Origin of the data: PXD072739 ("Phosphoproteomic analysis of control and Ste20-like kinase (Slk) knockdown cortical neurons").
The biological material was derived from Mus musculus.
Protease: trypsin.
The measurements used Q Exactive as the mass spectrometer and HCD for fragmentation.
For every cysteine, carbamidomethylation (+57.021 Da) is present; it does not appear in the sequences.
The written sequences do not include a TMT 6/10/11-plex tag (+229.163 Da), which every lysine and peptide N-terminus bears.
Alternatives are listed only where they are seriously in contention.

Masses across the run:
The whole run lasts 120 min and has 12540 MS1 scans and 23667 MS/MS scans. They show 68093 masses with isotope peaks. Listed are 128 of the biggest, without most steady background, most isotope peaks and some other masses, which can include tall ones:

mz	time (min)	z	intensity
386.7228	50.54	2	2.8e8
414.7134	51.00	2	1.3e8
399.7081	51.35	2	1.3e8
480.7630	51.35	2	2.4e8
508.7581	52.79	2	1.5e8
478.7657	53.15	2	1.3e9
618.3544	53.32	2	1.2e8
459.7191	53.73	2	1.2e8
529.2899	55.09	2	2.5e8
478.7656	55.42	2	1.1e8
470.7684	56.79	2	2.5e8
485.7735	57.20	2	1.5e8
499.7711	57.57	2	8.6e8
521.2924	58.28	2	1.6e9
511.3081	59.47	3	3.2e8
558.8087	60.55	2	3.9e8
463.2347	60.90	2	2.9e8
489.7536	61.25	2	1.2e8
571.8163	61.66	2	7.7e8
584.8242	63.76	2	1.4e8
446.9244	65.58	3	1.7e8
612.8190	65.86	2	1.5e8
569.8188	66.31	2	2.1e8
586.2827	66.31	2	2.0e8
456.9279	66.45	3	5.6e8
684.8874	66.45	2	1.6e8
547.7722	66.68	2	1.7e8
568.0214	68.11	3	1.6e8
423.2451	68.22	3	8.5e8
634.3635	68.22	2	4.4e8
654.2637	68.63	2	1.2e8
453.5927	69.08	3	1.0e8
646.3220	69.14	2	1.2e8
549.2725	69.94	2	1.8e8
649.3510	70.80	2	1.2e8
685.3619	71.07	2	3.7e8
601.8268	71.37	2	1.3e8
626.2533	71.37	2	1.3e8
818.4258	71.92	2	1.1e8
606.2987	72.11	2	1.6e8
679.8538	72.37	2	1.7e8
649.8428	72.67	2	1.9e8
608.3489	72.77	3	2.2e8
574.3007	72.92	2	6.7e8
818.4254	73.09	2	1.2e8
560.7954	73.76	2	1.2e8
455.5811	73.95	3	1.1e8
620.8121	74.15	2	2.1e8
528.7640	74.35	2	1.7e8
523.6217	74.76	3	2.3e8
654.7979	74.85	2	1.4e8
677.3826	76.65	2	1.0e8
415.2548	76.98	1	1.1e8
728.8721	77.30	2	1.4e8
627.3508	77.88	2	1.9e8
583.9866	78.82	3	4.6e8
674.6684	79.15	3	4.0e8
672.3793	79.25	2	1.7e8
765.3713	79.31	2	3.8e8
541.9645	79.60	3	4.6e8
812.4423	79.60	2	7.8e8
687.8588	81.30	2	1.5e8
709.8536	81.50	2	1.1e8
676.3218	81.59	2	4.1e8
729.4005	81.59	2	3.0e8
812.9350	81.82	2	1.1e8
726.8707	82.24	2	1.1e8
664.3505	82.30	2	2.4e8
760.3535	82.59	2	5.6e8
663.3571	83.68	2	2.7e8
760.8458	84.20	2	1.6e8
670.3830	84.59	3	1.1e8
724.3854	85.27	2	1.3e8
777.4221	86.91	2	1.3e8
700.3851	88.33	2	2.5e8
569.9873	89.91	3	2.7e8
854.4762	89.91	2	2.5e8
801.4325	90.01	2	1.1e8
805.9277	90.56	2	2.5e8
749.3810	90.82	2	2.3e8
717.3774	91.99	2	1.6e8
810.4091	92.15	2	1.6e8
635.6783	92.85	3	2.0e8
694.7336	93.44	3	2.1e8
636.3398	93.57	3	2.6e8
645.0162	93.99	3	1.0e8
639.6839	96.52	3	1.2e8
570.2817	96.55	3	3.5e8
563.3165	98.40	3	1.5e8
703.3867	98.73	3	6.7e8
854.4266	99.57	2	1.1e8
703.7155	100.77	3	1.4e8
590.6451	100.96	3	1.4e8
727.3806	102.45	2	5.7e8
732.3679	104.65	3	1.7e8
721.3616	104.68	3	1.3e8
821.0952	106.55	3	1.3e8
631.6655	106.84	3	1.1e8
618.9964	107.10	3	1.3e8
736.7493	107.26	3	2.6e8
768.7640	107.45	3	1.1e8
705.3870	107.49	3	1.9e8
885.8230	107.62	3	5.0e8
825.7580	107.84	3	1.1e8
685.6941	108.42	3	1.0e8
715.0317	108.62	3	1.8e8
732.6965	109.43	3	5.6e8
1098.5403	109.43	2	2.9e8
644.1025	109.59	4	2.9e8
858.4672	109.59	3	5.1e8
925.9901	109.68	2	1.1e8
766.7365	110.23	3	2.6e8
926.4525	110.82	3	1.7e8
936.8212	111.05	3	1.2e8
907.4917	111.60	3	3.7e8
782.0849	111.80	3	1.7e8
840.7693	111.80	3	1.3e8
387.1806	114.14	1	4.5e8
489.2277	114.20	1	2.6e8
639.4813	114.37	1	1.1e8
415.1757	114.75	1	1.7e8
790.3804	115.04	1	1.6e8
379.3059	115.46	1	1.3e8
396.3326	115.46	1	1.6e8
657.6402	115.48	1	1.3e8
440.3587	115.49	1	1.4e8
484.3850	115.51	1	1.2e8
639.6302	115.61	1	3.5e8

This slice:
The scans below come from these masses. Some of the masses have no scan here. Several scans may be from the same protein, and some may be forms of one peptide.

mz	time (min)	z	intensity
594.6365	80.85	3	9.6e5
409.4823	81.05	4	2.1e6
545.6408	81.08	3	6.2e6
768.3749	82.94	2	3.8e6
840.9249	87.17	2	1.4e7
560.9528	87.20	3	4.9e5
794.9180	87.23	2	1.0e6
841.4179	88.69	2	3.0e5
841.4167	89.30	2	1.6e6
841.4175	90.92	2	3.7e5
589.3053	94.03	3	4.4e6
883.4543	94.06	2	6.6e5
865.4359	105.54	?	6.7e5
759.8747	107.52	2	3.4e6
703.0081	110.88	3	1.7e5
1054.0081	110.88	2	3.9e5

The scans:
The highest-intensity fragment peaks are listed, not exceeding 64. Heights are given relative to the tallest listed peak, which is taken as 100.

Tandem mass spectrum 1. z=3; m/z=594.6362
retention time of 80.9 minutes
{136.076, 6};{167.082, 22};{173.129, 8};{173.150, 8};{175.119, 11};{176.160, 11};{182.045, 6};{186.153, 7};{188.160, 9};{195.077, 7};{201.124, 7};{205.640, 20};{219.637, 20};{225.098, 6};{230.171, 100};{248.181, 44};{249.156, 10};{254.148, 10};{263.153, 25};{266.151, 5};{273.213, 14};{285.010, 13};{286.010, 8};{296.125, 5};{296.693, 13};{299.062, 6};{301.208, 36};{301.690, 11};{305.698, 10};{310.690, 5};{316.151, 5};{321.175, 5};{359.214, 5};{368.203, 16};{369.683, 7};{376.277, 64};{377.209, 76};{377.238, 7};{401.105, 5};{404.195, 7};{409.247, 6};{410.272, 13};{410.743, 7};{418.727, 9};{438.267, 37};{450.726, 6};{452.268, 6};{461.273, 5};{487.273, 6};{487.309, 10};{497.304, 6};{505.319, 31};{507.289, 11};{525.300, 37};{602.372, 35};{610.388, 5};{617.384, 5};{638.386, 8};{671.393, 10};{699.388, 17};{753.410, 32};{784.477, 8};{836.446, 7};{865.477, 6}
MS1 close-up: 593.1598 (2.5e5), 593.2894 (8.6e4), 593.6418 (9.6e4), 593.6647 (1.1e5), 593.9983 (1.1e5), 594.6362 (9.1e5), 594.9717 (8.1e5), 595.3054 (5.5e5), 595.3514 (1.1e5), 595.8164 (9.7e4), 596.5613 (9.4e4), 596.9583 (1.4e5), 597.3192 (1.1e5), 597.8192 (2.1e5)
Candidates:
* AHSLDM[Oxidation]LS[Phospho]PEK, probability 99%
Matched peaks: 173.13 -> internal SL-CO, 201.12 -> internal SL, 219.64 -> b2++, 225.10 -> internal HS, 230.17 -> whole tag, 254.15 -> b3-H2O++, 263.15 -> b3++, 273.21 -> a1, 301.21 -> b1, 301.69 -> y3++, 310.69 -> b4-H2O++, 316.15 -> internal SLD, 368.20 -> b5-H2O++, 376.28 -> y1, 377.21 -> b5++, 410.27 -> a2, 438.27 -> b2, 450.73 -> b6++, 487.31 -> y2-H2O, 497.30 -> a3, 505.32 -> y2, 507.29 -> b3-H2O, 525.30 -> b3, 602.37 -> y3, 610.39 -> a4, 638.39 -> b4, 671.39 -> y4-H3PO4, 753.41 -> b5, 784.48 -> y5-H3PO4, 836.45 -> b6-CH4SO

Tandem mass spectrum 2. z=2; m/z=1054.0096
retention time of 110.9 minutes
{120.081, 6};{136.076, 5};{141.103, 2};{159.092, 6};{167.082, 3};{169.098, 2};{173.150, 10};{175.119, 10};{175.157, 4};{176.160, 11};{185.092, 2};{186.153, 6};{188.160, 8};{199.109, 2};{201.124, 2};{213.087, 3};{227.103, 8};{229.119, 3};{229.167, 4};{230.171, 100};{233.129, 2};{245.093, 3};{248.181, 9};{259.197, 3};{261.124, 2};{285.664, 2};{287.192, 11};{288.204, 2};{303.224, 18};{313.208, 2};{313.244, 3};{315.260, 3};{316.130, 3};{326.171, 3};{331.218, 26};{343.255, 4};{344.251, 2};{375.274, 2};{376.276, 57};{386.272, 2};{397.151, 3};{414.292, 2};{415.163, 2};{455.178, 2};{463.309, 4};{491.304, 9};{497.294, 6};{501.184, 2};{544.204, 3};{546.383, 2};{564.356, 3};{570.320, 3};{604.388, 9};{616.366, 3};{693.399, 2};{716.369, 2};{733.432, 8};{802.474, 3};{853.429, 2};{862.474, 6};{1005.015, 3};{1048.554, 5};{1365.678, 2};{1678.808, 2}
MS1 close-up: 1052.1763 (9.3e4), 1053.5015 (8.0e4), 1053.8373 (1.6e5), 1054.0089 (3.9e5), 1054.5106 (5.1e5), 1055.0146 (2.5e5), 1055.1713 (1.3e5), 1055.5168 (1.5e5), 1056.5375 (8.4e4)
Candidates:
* TPS[Phospho]FTSEWEEIDK, probability 90%
Matched peaks: 120.08 -> immonium F, 159.09 -> immonium W, 230.17 -> whole tag, 303.22 -> a1, 331.22 -> b1, 376.28 -> y1, 491.30 -> y2, 497.29 -> b3-H3PO4, 604.39 -> y3, 733.43 -> y4, 862.47 -> y5, 1005.02 -> precursor-H3PO4++, 1048.55 -> y6, 1365.68 -> y9, 1678.81 -> y12-H3PO4

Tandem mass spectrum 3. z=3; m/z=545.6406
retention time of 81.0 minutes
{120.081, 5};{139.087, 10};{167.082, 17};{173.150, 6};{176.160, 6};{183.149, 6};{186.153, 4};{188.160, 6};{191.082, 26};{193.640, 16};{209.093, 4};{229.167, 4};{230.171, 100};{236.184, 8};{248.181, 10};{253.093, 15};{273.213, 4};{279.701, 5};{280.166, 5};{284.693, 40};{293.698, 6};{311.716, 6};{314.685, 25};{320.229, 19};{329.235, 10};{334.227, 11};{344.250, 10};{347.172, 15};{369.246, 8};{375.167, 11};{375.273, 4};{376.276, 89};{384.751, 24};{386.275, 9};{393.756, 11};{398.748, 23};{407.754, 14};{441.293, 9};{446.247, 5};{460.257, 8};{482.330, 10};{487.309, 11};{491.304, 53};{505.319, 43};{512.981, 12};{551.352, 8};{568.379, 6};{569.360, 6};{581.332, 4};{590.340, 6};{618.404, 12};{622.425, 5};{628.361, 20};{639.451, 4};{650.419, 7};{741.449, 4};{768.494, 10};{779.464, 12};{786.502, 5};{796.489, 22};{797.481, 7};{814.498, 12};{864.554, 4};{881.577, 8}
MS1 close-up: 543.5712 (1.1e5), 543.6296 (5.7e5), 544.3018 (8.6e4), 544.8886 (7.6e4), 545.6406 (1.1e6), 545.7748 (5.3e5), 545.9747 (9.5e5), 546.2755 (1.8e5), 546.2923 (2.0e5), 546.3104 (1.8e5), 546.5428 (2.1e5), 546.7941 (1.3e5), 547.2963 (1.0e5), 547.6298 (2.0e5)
Candidates:
* RLS[Phospho]VEIHDK, probability 99%
Matched peaks: 193.64 -> b1++, 230.17 -> whole tag, 284.69 -> b3-H3PO4++, 314.69 -> y3++, 334.23 -> b4-H3PO4++, 376.28 -> y1, 386.28 -> b1, 398.75 -> b5-H3PO4++, 482.33 -> b2-NH3, 491.30 -> y2, 512.98 -> precursor-H3PO4+++, 568.38 -> b3-H3PO4, 581.33 -> b8-H3PO4++, 628.36 -> y3, 741.45 -> y4, 796.49 -> b5-H3PO4

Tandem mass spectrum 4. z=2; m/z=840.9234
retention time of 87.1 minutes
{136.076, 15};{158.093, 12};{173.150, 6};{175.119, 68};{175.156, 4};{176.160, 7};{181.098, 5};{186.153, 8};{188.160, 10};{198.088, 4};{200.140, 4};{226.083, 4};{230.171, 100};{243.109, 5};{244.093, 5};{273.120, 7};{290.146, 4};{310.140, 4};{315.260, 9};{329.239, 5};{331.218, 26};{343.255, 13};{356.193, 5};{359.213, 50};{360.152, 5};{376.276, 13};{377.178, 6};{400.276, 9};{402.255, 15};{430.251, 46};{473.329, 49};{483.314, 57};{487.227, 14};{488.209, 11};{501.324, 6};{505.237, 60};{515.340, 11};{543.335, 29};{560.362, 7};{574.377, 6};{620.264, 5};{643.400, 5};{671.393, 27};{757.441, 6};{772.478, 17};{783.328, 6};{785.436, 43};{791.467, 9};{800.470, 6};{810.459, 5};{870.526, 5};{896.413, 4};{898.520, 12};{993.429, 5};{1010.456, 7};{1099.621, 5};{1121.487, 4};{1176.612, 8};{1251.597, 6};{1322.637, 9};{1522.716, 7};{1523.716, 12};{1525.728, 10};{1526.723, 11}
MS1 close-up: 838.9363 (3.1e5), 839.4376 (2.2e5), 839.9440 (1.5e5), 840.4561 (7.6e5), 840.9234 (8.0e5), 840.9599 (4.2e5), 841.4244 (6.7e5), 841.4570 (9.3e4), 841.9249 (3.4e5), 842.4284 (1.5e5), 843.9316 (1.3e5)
Candidates:
* EALQNIYDQSDR, probability 99%
Matched peaks: 136.08 -> immonium Y, 158.09 -> y1-NH3, 175.12 -> y1, 230.17 -> whole tag, 243.11 -> internal QN, 244.09 -> internal DQ, 273.12 -> y2-NH3, 290.15 -> y2, 331.22 -> a1, 356.19 -> internal LQN, 359.21 -> b1, 360.15 -> y3-NH3, 377.18 -> y3, 402.26 -> a2, 430.25 -> b2, 487.23 -> y4-H2O, 488.21 -> y4-NH3, 505.24 -> y4, 515.34 -> a3, 543.34 -> b3, 620.26 -> y5, 643.40 -> a4, 671.39 -> b4, 757.44 -> a5, 783.33 -> y6, 785.44 -> b5, 870.53 -> a6, 896.41 -> y7, 898.52 -> b6, 993.43 -> y8-NH3, 1010.46 -> y8, 1121.49 -> y9-NH3, 1176.61 -> b8, 1251.60 -> y10, 1322.64 -> y11

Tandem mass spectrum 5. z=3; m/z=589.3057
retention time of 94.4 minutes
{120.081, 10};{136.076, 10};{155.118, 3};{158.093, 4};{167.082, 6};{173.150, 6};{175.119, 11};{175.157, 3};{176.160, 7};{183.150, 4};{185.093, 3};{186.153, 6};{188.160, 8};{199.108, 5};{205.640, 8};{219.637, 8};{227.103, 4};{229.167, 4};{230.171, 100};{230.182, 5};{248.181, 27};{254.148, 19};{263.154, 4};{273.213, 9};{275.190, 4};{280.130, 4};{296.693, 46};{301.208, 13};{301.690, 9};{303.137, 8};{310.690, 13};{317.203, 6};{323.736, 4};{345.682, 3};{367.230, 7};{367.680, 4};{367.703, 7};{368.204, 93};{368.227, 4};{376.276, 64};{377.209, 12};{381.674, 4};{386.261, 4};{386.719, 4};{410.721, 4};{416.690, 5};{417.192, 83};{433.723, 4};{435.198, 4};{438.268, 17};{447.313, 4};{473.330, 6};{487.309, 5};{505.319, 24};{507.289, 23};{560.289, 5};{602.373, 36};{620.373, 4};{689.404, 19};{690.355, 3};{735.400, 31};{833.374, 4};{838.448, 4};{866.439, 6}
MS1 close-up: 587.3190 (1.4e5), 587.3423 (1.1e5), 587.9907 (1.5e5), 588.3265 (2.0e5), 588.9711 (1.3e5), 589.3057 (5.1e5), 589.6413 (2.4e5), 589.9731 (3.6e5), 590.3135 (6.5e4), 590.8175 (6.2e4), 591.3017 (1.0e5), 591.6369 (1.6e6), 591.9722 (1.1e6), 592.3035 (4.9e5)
Compared with scan 1, this peptide measures about 15.99 Da lighter. The peaks in common include scan 1's b1, b2, b2++, y1, y2, y3 and y3++.
Candidates:
* AHS[Phospho]LDMLSPEK, probability 99%
Matched peaks: 167.08 -> internal SP-H2O, 185.09 -> internal SP, 199.11 -> internal PE-CO, 219.64 -> b2++, 227.10 -> internal PE, 230.17 -> whole tag, 254.15 -> b3-H3PO4++, 273.21 -> a1, 301.21 -> b1, 301.69 -> y3++, 303.14 -> b3++, 310.69 -> b4-H3PO4++, 368.20 -> b5-H3PO4++, 376.28 -> y1, 417.19 -> b5++, 433.72 -> b6-H3PO4++, 438.27 -> b2, 487.31 -> y2-H2O, 505.32 -> y2, 507.29 -> b3-H3PO4, 602.37 -> y3, 620.37 -> b4-H3PO4, 689.40 -> y4, 735.40 -> b5-H3PO4, 833.37 -> b5, 866.44 -> b6-H3PO4

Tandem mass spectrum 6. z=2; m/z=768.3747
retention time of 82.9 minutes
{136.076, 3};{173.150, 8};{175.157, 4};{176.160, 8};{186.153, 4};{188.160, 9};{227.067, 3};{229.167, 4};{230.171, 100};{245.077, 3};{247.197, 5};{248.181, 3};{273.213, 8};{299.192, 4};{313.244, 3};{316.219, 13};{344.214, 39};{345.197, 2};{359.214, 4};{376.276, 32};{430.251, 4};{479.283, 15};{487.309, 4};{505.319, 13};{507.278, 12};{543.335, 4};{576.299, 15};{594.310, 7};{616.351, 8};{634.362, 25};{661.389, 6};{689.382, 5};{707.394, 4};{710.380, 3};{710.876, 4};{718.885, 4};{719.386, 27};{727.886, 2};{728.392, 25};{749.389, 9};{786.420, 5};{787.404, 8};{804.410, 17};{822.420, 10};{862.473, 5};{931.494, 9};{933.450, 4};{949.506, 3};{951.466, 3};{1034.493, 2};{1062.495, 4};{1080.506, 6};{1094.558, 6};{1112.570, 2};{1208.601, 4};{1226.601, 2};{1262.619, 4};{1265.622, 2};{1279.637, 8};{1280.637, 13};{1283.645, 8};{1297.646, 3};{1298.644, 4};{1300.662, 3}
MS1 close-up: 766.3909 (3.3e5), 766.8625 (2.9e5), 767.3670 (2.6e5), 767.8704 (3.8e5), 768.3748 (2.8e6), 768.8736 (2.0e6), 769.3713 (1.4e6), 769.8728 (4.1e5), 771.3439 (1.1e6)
Candidates:
* NYS[Phospho]LDEEK, probability 99%
Matched peaks: 136.08 -> immonium Y, 227.07 -> internal DE-H2O, 230.17 -> whole tag, 245.08 -> internal DE, 316.22 -> a1, 344.21 -> b1, 376.28 -> y1, 479.28 -> a2, 487.31 -> y2-H2O, 505.32 -> y2, 507.28 -> b2, 576.30 -> b3-H3PO4, 616.35 -> y3-H2O, 634.36 -> y3, 689.38 -> b4-H3PO4, 719.39 -> precursor-H3PO4++, 749.39 -> y4, 804.41 -> b5-H3PO4, 862.47 -> y5, 931.49 -> y6-H3PO4, 933.45 -> b6-H3PO4, 1062.50 -> b7-H3PO4, 1094.56 -> y7-H3PO4

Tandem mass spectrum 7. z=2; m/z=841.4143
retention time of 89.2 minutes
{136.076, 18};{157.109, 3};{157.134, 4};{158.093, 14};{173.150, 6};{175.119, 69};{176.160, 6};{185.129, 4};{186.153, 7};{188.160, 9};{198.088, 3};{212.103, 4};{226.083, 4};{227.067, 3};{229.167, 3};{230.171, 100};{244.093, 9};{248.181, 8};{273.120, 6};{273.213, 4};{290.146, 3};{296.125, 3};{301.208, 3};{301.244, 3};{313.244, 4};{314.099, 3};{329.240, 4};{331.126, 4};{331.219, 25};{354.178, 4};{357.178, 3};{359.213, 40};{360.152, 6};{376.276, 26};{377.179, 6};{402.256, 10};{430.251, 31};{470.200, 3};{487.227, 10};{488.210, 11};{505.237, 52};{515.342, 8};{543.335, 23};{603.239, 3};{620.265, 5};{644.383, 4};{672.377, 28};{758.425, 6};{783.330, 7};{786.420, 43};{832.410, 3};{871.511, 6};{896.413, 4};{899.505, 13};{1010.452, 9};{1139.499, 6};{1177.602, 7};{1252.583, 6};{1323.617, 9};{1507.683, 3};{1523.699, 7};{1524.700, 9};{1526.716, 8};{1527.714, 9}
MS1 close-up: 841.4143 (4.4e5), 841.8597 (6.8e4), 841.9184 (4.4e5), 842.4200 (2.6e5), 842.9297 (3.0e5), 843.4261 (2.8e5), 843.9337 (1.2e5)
Relative to scan 4, this peptide measures about 0.98 Da heavier. Recurring here: scan 4's y1, y2, y3, y4, y5, y6, y7 and y8. Moved by the same mass: scan 4's b4 to 672.38, b5 to 786.42, b6 to 899.51, b8 to 1177.60, y10 to 1252.58.
Candidates:
* EALQ[Deamidated]NIYDQSDR, probability 99%
Matched peaks: 136.08 -> immonium Y, 157.11 -> y1-H2O, 157.13 -> internal AL-CO, 158.09 -> y1-NH3, 175.12 -> y1, 185.13 -> internal AL, 230.17 -> whole tag, 244.09 -> internal Q[Deamidated]N, 273.12 -> y2-NH3, 290.15 -> y2, 331.13 -> internal DQS, 331.22 -> a1, 357.18 -> internal LQ[Deamidated]N, 359.21 -> b1, 360.15 -> y3-NH3, 377.18 -> y3, 402.26 -> a2, 430.25 -> b2, 487.23 -> y4-H2O, 488.21 -> y4-NH3, 505.24 -> y4, 515.34 -> a3, 543.34 -> b3, 603.24 -> y5-NH3, 620.27 -> y5, 644.38 -> a4, 672.38 -> b4, 758.43 -> a5, 783.33 -> y6, 786.42 -> b5, 832.41 -> precursor-H2O++, 871.51 -> a6, 896.41 -> y7, 899.51 -> b6, 1010.45 -> y8, 1139.50 -> y9, 1177.60 -> b8, 1252.58 -> y10, 1323.62 -> y11

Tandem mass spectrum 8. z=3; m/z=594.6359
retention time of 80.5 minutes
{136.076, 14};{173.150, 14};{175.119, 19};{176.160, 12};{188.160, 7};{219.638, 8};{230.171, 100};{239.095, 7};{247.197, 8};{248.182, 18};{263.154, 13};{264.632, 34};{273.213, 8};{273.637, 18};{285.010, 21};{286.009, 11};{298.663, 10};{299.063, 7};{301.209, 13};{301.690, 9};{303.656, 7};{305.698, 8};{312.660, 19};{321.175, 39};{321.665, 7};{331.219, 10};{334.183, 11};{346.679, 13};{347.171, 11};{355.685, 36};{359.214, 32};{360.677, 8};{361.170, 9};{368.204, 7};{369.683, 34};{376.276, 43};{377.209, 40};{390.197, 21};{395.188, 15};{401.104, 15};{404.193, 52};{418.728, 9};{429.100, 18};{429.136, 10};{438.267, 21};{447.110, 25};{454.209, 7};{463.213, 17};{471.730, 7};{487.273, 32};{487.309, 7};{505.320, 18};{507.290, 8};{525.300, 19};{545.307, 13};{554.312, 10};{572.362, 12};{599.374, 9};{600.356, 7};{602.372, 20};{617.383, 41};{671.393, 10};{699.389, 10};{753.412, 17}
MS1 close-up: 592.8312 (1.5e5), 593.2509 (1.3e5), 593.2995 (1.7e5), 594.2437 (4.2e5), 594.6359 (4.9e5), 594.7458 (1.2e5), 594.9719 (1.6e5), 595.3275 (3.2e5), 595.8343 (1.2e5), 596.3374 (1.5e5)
The same precursor as scan 1 and at about the same time. Recurring here: that scan's b3, b3++, b5, b5++, y1, y2, y3 and y3++.
Candidates:
* AHSLDM[Oxidation]LS[Phospho]PEK, probability 99%
Matched peaks: 219.64 -> b2++, 230.17 -> whole tag, 263.15 -> b3++, 273.21 -> a1, 301.21 -> b1, 301.69 -> y3++, 368.20 -> b5-H2O++, 376.28 -> y1, 377.21 -> b5++, 438.27 -> b2, 487.31 -> y2-H2O, 505.32 -> y2, 507.29 -> b3-H2O, 525.30 -> b3, 602.37 -> y3, 671.39 -> y4-H3PO4, 753.41 -> b5

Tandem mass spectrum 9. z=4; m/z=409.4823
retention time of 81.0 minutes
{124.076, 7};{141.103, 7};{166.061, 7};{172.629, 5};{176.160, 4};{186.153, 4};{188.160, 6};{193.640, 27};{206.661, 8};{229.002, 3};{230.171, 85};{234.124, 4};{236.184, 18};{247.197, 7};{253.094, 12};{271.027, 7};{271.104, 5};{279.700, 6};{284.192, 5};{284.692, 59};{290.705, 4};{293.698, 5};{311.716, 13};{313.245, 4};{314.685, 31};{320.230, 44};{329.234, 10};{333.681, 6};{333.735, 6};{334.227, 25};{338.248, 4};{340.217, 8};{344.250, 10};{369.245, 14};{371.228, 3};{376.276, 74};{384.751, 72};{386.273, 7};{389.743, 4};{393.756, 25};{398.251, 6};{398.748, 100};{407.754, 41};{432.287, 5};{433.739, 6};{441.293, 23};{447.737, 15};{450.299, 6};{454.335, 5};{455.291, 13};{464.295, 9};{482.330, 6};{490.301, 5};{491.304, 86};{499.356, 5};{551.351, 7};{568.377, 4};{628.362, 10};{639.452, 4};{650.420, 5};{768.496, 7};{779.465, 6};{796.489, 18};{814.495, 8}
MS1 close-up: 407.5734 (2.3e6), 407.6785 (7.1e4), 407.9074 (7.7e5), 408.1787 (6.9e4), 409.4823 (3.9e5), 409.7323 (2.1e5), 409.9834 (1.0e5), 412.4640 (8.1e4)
The same neutral mass as scan 3, in a different charge state and at about the same time. The peaks in common include scan 3's b1, b1++, y1, y2, y3 and y3++.
Candidates:
* RLS[Phospho]VEIHDK, probability 99%
Matched peaks: 193.64 -> b1++, 230.17 -> whole tag, 253.09 -> internal HD, 284.69 -> b3-H3PO4++, 314.69 -> y3++, 333.68 -> b3++, 334.23 -> b4-H3PO4++, 371.23 -> y4++, 376.28 -> y1, 386.27 -> b1, 398.75 -> b5-H3PO4++, 447.74 -> b5++, 455.29 -> b6-H3PO4++, 482.33 -> b2-NH3, 491.30 -> y2, 499.36 -> b2, 568.38 -> b3-H3PO4, 628.36 -> y3, 796.49 -> b5-H3PO4

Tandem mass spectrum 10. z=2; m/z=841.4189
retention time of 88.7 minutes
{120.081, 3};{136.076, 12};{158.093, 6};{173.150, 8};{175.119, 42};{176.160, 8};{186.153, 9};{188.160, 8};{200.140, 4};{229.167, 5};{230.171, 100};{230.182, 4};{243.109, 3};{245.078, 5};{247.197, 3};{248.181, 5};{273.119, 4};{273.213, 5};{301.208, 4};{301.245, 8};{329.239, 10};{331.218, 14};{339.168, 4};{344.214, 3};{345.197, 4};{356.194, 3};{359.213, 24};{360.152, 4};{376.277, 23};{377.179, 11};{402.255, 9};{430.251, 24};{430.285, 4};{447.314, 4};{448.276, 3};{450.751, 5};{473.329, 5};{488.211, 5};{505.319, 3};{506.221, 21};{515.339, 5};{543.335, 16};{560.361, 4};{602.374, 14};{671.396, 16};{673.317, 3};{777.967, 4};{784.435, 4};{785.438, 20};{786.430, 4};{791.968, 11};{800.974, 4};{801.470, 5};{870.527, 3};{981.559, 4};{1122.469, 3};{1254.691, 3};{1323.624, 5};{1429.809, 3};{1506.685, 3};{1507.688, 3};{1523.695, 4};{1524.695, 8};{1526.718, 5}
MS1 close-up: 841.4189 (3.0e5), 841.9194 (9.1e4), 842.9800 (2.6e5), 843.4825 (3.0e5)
Same precursor as scan 7. A modification may sit on another residue here, which would move the fragments between the two sites. Shared peaks include that scan's b1, b2, b3, y1, y3 and y11.
Candidates:
* EALQNIYDQ[Deamidated]SDR, probability 99%
Matched peaks: 136.08 -> immonium Y, 158.09 -> y1-NH3, 175.12 -> y1, 230.17 -> whole tag, 243.11 -> internal QN, 245.08 -> internal DQ[Deamidated], 273.12 -> y2-NH3, 331.22 -> a1, 356.19 -> internal LQN, 359.21 -> b1, 360.15 -> y3-NH3, 377.18 -> y3, 402.26 -> a2, 430.25 -> b2, 488.21 -> y4-H2O, 506.22 -> y4, 515.34 -> a3, 543.34 -> b3, 671.40 -> b4, 785.44 -> b5, 1122.47 -> y9-NH3, 1323.62 -> y11

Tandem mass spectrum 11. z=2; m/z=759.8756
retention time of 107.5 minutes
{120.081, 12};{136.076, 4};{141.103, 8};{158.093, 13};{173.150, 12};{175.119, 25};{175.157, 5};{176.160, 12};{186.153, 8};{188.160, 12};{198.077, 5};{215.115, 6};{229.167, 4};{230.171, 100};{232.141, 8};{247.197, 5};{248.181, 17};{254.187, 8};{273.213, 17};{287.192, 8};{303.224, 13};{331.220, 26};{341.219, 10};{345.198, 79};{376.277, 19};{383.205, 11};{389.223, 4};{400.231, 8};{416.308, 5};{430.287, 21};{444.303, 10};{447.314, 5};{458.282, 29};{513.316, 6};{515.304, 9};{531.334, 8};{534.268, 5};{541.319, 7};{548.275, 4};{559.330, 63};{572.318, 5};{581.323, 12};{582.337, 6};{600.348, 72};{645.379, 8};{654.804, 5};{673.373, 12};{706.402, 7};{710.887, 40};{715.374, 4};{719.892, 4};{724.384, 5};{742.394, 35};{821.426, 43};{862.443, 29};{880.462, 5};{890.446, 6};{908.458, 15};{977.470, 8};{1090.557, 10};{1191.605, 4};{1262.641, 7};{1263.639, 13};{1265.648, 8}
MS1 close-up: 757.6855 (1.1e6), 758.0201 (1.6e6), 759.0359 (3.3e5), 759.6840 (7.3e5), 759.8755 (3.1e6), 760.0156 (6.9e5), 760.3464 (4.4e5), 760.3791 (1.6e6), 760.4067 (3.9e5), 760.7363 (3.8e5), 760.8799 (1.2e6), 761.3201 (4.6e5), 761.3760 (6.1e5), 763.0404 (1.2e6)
Candidates:
* TIDFDSLS[Phospho]VGR, probability 99%
Matched peaks: 120.08 -> immonium F, 158.09 -> y1-NH3, 175.12 -> y1, 215.12 -> y2-NH3, 230.17 -> whole tag, 232.14 -> y2, 303.22 -> a1, 331.22 -> b1, 400.23 -> y4-H3PO4, 416.31 -> a2, 444.30 -> b2, 513.32 -> y5-H3PO4, 531.33 -> a3, 541.32 -> b3-H2O, 559.33 -> b3, 600.35 -> y6-H3PO4, 706.40 -> b4, 710.89 -> precursor-H3PO4++, 715.37 -> y7-H3PO4, 821.43 -> b5, 862.44 -> y8-H3PO4, 880.46 -> a6, 890.45 -> b6-H2O, 908.46 -> b6, 977.47 -> y9-H3PO4, 1090.56 -> b8-H3PO4

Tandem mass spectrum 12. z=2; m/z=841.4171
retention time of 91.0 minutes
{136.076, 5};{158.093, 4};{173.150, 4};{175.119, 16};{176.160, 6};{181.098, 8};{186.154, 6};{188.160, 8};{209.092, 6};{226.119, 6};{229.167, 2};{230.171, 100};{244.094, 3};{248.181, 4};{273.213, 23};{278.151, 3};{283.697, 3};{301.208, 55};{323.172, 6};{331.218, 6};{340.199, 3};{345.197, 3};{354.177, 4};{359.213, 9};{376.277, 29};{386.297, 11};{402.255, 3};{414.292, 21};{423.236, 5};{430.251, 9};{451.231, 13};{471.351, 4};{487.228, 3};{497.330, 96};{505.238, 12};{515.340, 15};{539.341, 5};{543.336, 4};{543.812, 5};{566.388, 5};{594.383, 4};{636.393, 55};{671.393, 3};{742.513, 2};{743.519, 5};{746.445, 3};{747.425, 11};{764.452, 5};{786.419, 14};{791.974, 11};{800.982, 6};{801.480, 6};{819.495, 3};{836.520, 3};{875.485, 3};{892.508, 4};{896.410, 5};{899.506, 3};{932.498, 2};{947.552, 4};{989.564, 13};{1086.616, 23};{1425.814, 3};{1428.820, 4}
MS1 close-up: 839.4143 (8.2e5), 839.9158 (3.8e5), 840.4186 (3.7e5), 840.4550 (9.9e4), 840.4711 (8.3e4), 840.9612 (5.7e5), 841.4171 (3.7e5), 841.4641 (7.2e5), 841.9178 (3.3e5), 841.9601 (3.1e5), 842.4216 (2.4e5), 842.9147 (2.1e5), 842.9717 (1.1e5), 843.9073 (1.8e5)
Same precursor as scan 10, but 2 min later. A modification may sit on another residue here, which would move the fragments between the two sites. Shared peaks include that scan's b1, b2, b3, b4 and y1.
Candidates:
* EALQN[Deamidated]IYDQSDR, probability 85%
Matched peaks: 136.08 -> immonium Y, 158.09 -> y1-NH3, 175.12 -> y1, 230.17 -> whole tag, 331.22 -> a1, 359.21 -> b1, 402.26 -> a2, 430.25 -> b2, 487.23 -> y4-H2O, 505.24 -> y4, 515.34 -> a3, 543.34 -> b3, 671.39 -> b4, 786.42 -> b5, 896.41 -> y7, 899.51 -> b6

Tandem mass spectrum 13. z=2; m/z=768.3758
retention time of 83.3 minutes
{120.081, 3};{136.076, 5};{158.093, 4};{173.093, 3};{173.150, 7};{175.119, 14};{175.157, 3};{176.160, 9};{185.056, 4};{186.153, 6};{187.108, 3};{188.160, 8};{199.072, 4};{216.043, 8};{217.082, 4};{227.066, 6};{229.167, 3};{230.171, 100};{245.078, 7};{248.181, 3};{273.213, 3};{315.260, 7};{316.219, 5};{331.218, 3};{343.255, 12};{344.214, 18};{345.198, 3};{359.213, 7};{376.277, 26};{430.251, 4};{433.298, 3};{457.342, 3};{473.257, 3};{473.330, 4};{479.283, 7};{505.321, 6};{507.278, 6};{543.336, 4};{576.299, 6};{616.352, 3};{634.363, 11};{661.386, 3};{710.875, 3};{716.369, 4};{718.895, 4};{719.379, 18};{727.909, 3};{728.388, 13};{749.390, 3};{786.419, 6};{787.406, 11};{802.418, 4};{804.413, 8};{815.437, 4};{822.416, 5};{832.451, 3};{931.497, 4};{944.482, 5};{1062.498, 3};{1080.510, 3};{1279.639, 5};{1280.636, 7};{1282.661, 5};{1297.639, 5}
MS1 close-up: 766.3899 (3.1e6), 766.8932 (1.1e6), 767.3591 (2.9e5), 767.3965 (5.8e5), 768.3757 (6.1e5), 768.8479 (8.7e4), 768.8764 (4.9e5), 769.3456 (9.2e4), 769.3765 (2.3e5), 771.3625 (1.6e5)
Same precursor as scan 6 and at about the same time. Shared peaks include that scan's b1, b2, y1, y2, y3 and y4.
Candidates:
* NYS[Phospho]LDEEK, probability 99%
Matched peaks: 136.08 -> immonium Y, 230.17 -> whole tag, 316.22 -> a1, 344.21 -> b1, 376.28 -> y1, 479.28 -> a2, 505.32 -> y2, 507.28 -> b2, 576.30 -> b3-H3PO4, 616.35 -> y3-H2O, 634.36 -> y3, 749.39 -> y4, 804.41 -> b5-H3PO4, 931.50 -> y6-H3PO4, 1062.50 -> b7-H3PO4

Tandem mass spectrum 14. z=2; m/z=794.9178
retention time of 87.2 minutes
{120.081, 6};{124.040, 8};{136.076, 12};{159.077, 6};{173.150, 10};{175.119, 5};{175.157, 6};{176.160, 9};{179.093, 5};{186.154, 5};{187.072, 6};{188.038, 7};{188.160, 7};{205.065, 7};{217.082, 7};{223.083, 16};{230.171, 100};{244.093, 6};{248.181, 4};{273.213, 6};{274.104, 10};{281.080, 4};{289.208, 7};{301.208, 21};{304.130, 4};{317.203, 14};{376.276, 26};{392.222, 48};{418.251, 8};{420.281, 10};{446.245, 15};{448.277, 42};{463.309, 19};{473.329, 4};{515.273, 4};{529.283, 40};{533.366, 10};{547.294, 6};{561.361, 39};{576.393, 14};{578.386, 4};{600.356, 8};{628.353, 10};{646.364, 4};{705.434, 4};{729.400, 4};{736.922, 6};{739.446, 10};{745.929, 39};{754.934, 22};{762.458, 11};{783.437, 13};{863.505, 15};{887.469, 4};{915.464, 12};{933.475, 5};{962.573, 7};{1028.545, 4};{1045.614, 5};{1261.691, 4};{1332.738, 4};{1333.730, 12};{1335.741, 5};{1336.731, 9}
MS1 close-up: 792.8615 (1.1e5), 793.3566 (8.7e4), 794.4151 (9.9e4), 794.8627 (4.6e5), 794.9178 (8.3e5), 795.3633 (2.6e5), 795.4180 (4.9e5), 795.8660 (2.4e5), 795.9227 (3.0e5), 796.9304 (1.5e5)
Candidates:
* SET[Phospho]VTGELSK, probability 95%
Matched peaks: 230.17 -> whole tag, 289.21 -> a1, 317.20 -> b1, 376.28 -> y1, 418.25 -> a2, 446.25 -> b2, 463.31 -> y2, 529.28 -> b3-H3PO4, 576.39 -> y3, 628.35 -> b4-H3PO4, 705.43 -> y4, 729.40 -> b5-H3PO4, 745.93 -> precursor-H3PO4++, 762.46 -> y5, 863.51 -> y6, 915.46 -> b7-H3PO4, 962.57 -> y7, 1028.55 -> b8-H3PO4, 1045.61 -> y8-H3PO4

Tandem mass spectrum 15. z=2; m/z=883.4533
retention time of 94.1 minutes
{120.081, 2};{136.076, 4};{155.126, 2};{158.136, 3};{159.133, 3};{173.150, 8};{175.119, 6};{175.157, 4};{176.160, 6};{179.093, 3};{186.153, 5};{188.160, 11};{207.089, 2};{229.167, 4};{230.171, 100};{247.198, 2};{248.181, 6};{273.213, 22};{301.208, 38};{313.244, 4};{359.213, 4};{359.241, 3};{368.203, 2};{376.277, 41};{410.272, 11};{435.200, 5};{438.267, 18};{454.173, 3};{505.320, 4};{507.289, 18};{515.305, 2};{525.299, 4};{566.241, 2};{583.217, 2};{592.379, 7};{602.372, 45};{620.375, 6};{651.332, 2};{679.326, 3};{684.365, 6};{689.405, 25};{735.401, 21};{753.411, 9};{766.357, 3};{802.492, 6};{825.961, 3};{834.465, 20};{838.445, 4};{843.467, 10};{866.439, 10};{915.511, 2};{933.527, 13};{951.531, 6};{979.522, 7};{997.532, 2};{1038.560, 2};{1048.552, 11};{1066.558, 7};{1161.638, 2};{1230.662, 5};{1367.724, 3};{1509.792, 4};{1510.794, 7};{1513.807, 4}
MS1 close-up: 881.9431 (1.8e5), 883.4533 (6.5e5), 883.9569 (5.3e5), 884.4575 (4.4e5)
Same neutral mass as scan 5, at another charge and at about the same time. Recurring here: that scan's b1, b2, y1, y2, y3 and y4.
Candidates:
* AHS[Phospho]LDMLSPEK, probability 99%
Matched peaks: 230.17 -> whole tag, 273.21 -> a1, 301.21 -> b1, 368.20 -> b5-H3PO4++, 376.28 -> y1, 410.27 -> a2, 438.27 -> b2, 505.32 -> y2, 507.29 -> b3-H3PO4, 602.37 -> y3, 620.38 -> b4-H3PO4, 684.37 -> y10-H3PO4++, 689.41 -> y4, 735.40 -> b5-H3PO4, 802.49 -> y5, 834.47 -> precursor-H3PO4++, 866.44 -> b6-H3PO4, 915.51 -> y6-H2O, 933.53 -> y6, 979.52 -> b7-H3PO4, 1048.55 -> y7, 1066.56 -> b8-H3PO4, 1161.64 -> y8, 1230.66 -> y9-H3PO4, 1367.72 -> y10-H3PO4

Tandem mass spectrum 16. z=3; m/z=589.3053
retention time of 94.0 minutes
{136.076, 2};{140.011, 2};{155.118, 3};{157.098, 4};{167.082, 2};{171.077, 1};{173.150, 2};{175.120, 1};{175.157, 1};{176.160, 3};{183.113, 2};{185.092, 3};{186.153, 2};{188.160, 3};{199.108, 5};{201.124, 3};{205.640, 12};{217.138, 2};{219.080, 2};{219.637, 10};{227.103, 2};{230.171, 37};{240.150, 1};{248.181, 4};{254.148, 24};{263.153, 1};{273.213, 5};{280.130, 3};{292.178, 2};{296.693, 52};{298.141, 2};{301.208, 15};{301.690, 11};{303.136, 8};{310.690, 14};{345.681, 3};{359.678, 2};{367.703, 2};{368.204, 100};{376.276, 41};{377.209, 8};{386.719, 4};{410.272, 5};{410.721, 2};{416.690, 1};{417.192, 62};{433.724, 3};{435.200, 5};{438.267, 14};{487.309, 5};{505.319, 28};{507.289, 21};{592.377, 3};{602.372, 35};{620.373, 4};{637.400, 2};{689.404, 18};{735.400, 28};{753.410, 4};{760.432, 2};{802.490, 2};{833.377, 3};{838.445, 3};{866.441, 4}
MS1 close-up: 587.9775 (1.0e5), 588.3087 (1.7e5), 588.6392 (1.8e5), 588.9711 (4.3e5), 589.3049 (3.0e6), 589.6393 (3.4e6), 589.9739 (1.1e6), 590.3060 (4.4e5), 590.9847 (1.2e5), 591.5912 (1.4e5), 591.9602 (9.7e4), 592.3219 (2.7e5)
The same precursor as scan 5 and at about the same time. Recurring here: that scan's b3++, b5, b5++, y1, y2, y3, y3++ and y4.
Candidates:
* AHS[Phospho]LDMLSPEK, probability 99%
Matched peaks: 157.10 -> internal SP-CO, 167.08 -> internal SP-H2O, 183.11 -> internal LS-H2O, 185.09 -> internal SP, 199.11 -> internal PE-CO, 201.12 -> internal LS, 219.64 -> b2++, 227.10 -> internal PE, 230.17 -> whole tag, 254.15 -> b3-H3PO4++, 273.21 -> a1, 301.21 -> b1, 301.69 -> y3++, 303.14 -> b3++, 310.69 -> b4-H3PO4++, 359.68 -> b4++, 368.20 -> b5-H3PO4++, 376.28 -> y1, 410.27 -> a2, 417.19 -> b5++, 433.72 -> b6-H3PO4++, 438.27 -> b2, 487.31 -> y2-H2O, 505.32 -> y2, 507.29 -> b3-H3PO4, 602.37 -> y3, 620.37 -> b4-H3PO4, 689.40 -> y4, 735.40 -> b5-H3PO4, 802.49 -> y5, 833.38 -> b5, 866.44 -> b6-H3PO4

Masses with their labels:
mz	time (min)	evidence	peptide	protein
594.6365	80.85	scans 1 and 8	AHSLDM[Oxidation]LS[Phospho]PEK	Kcnk10
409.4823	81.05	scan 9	RLS[Phospho]VEIHDK	Kcnk10
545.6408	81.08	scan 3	RLS[Phospho]VEIHDK	Kcnk10
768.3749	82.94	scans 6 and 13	NYS[Phospho]LDEEK	Kcnk10
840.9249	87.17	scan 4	EALQNIYDQSDR	Dpysl2
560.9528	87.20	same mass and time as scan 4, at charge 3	EALQNIYDQSDR	Dpysl2
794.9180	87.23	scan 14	SET[Phospho]VTGELSK	Anks1b
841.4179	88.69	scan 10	EALQNIYDQ[Deamidated]SDR	Dpysl2
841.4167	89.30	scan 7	EALQ[Deamidated]NIYDQSDR	Dpysl2
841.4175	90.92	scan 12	EALQN[Deamidated]IYDQSDR	Dpysl2
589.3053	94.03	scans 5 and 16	AHS[Phospho]LDMLSPEK	Kcnk10
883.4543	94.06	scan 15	AHS[Phospho]LDMLSPEK	Kcnk10
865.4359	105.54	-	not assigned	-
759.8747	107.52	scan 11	TIDFDSLS[Phospho]VGR	Dpysl2
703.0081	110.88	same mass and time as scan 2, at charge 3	TPS[Phospho]FTSEWEEIDK	Anks1b
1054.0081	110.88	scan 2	TPS[Phospho]FTSEWEEIDK	Anks1b

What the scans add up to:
- Scans 1, 3, 5, 6, 8, 9, 13, 15 and 16: 3 peptides of Potassium channel subfamily K member 10 (Kcnk10, Q8BUW1). These scans cover residues 354-362, 383-393 and 475-482 of its 535 residues.
- Scans 2 and 14: 2 peptides of Ankyrin repeat and sterile alpha motif domain-containing protein 1B (Anks1b, Q8BIZ1). These scans cover residues 321-330 and 772-784 of its 1259 residues.
- Scans 4, 7, 10, 11 and 12: 2 peptides of Dihydropyrimidinase-related protein 2 (Dpysl2, A0AAQ4VMY7). These scans cover residues 49-59 and 106-117 of its 673 residues.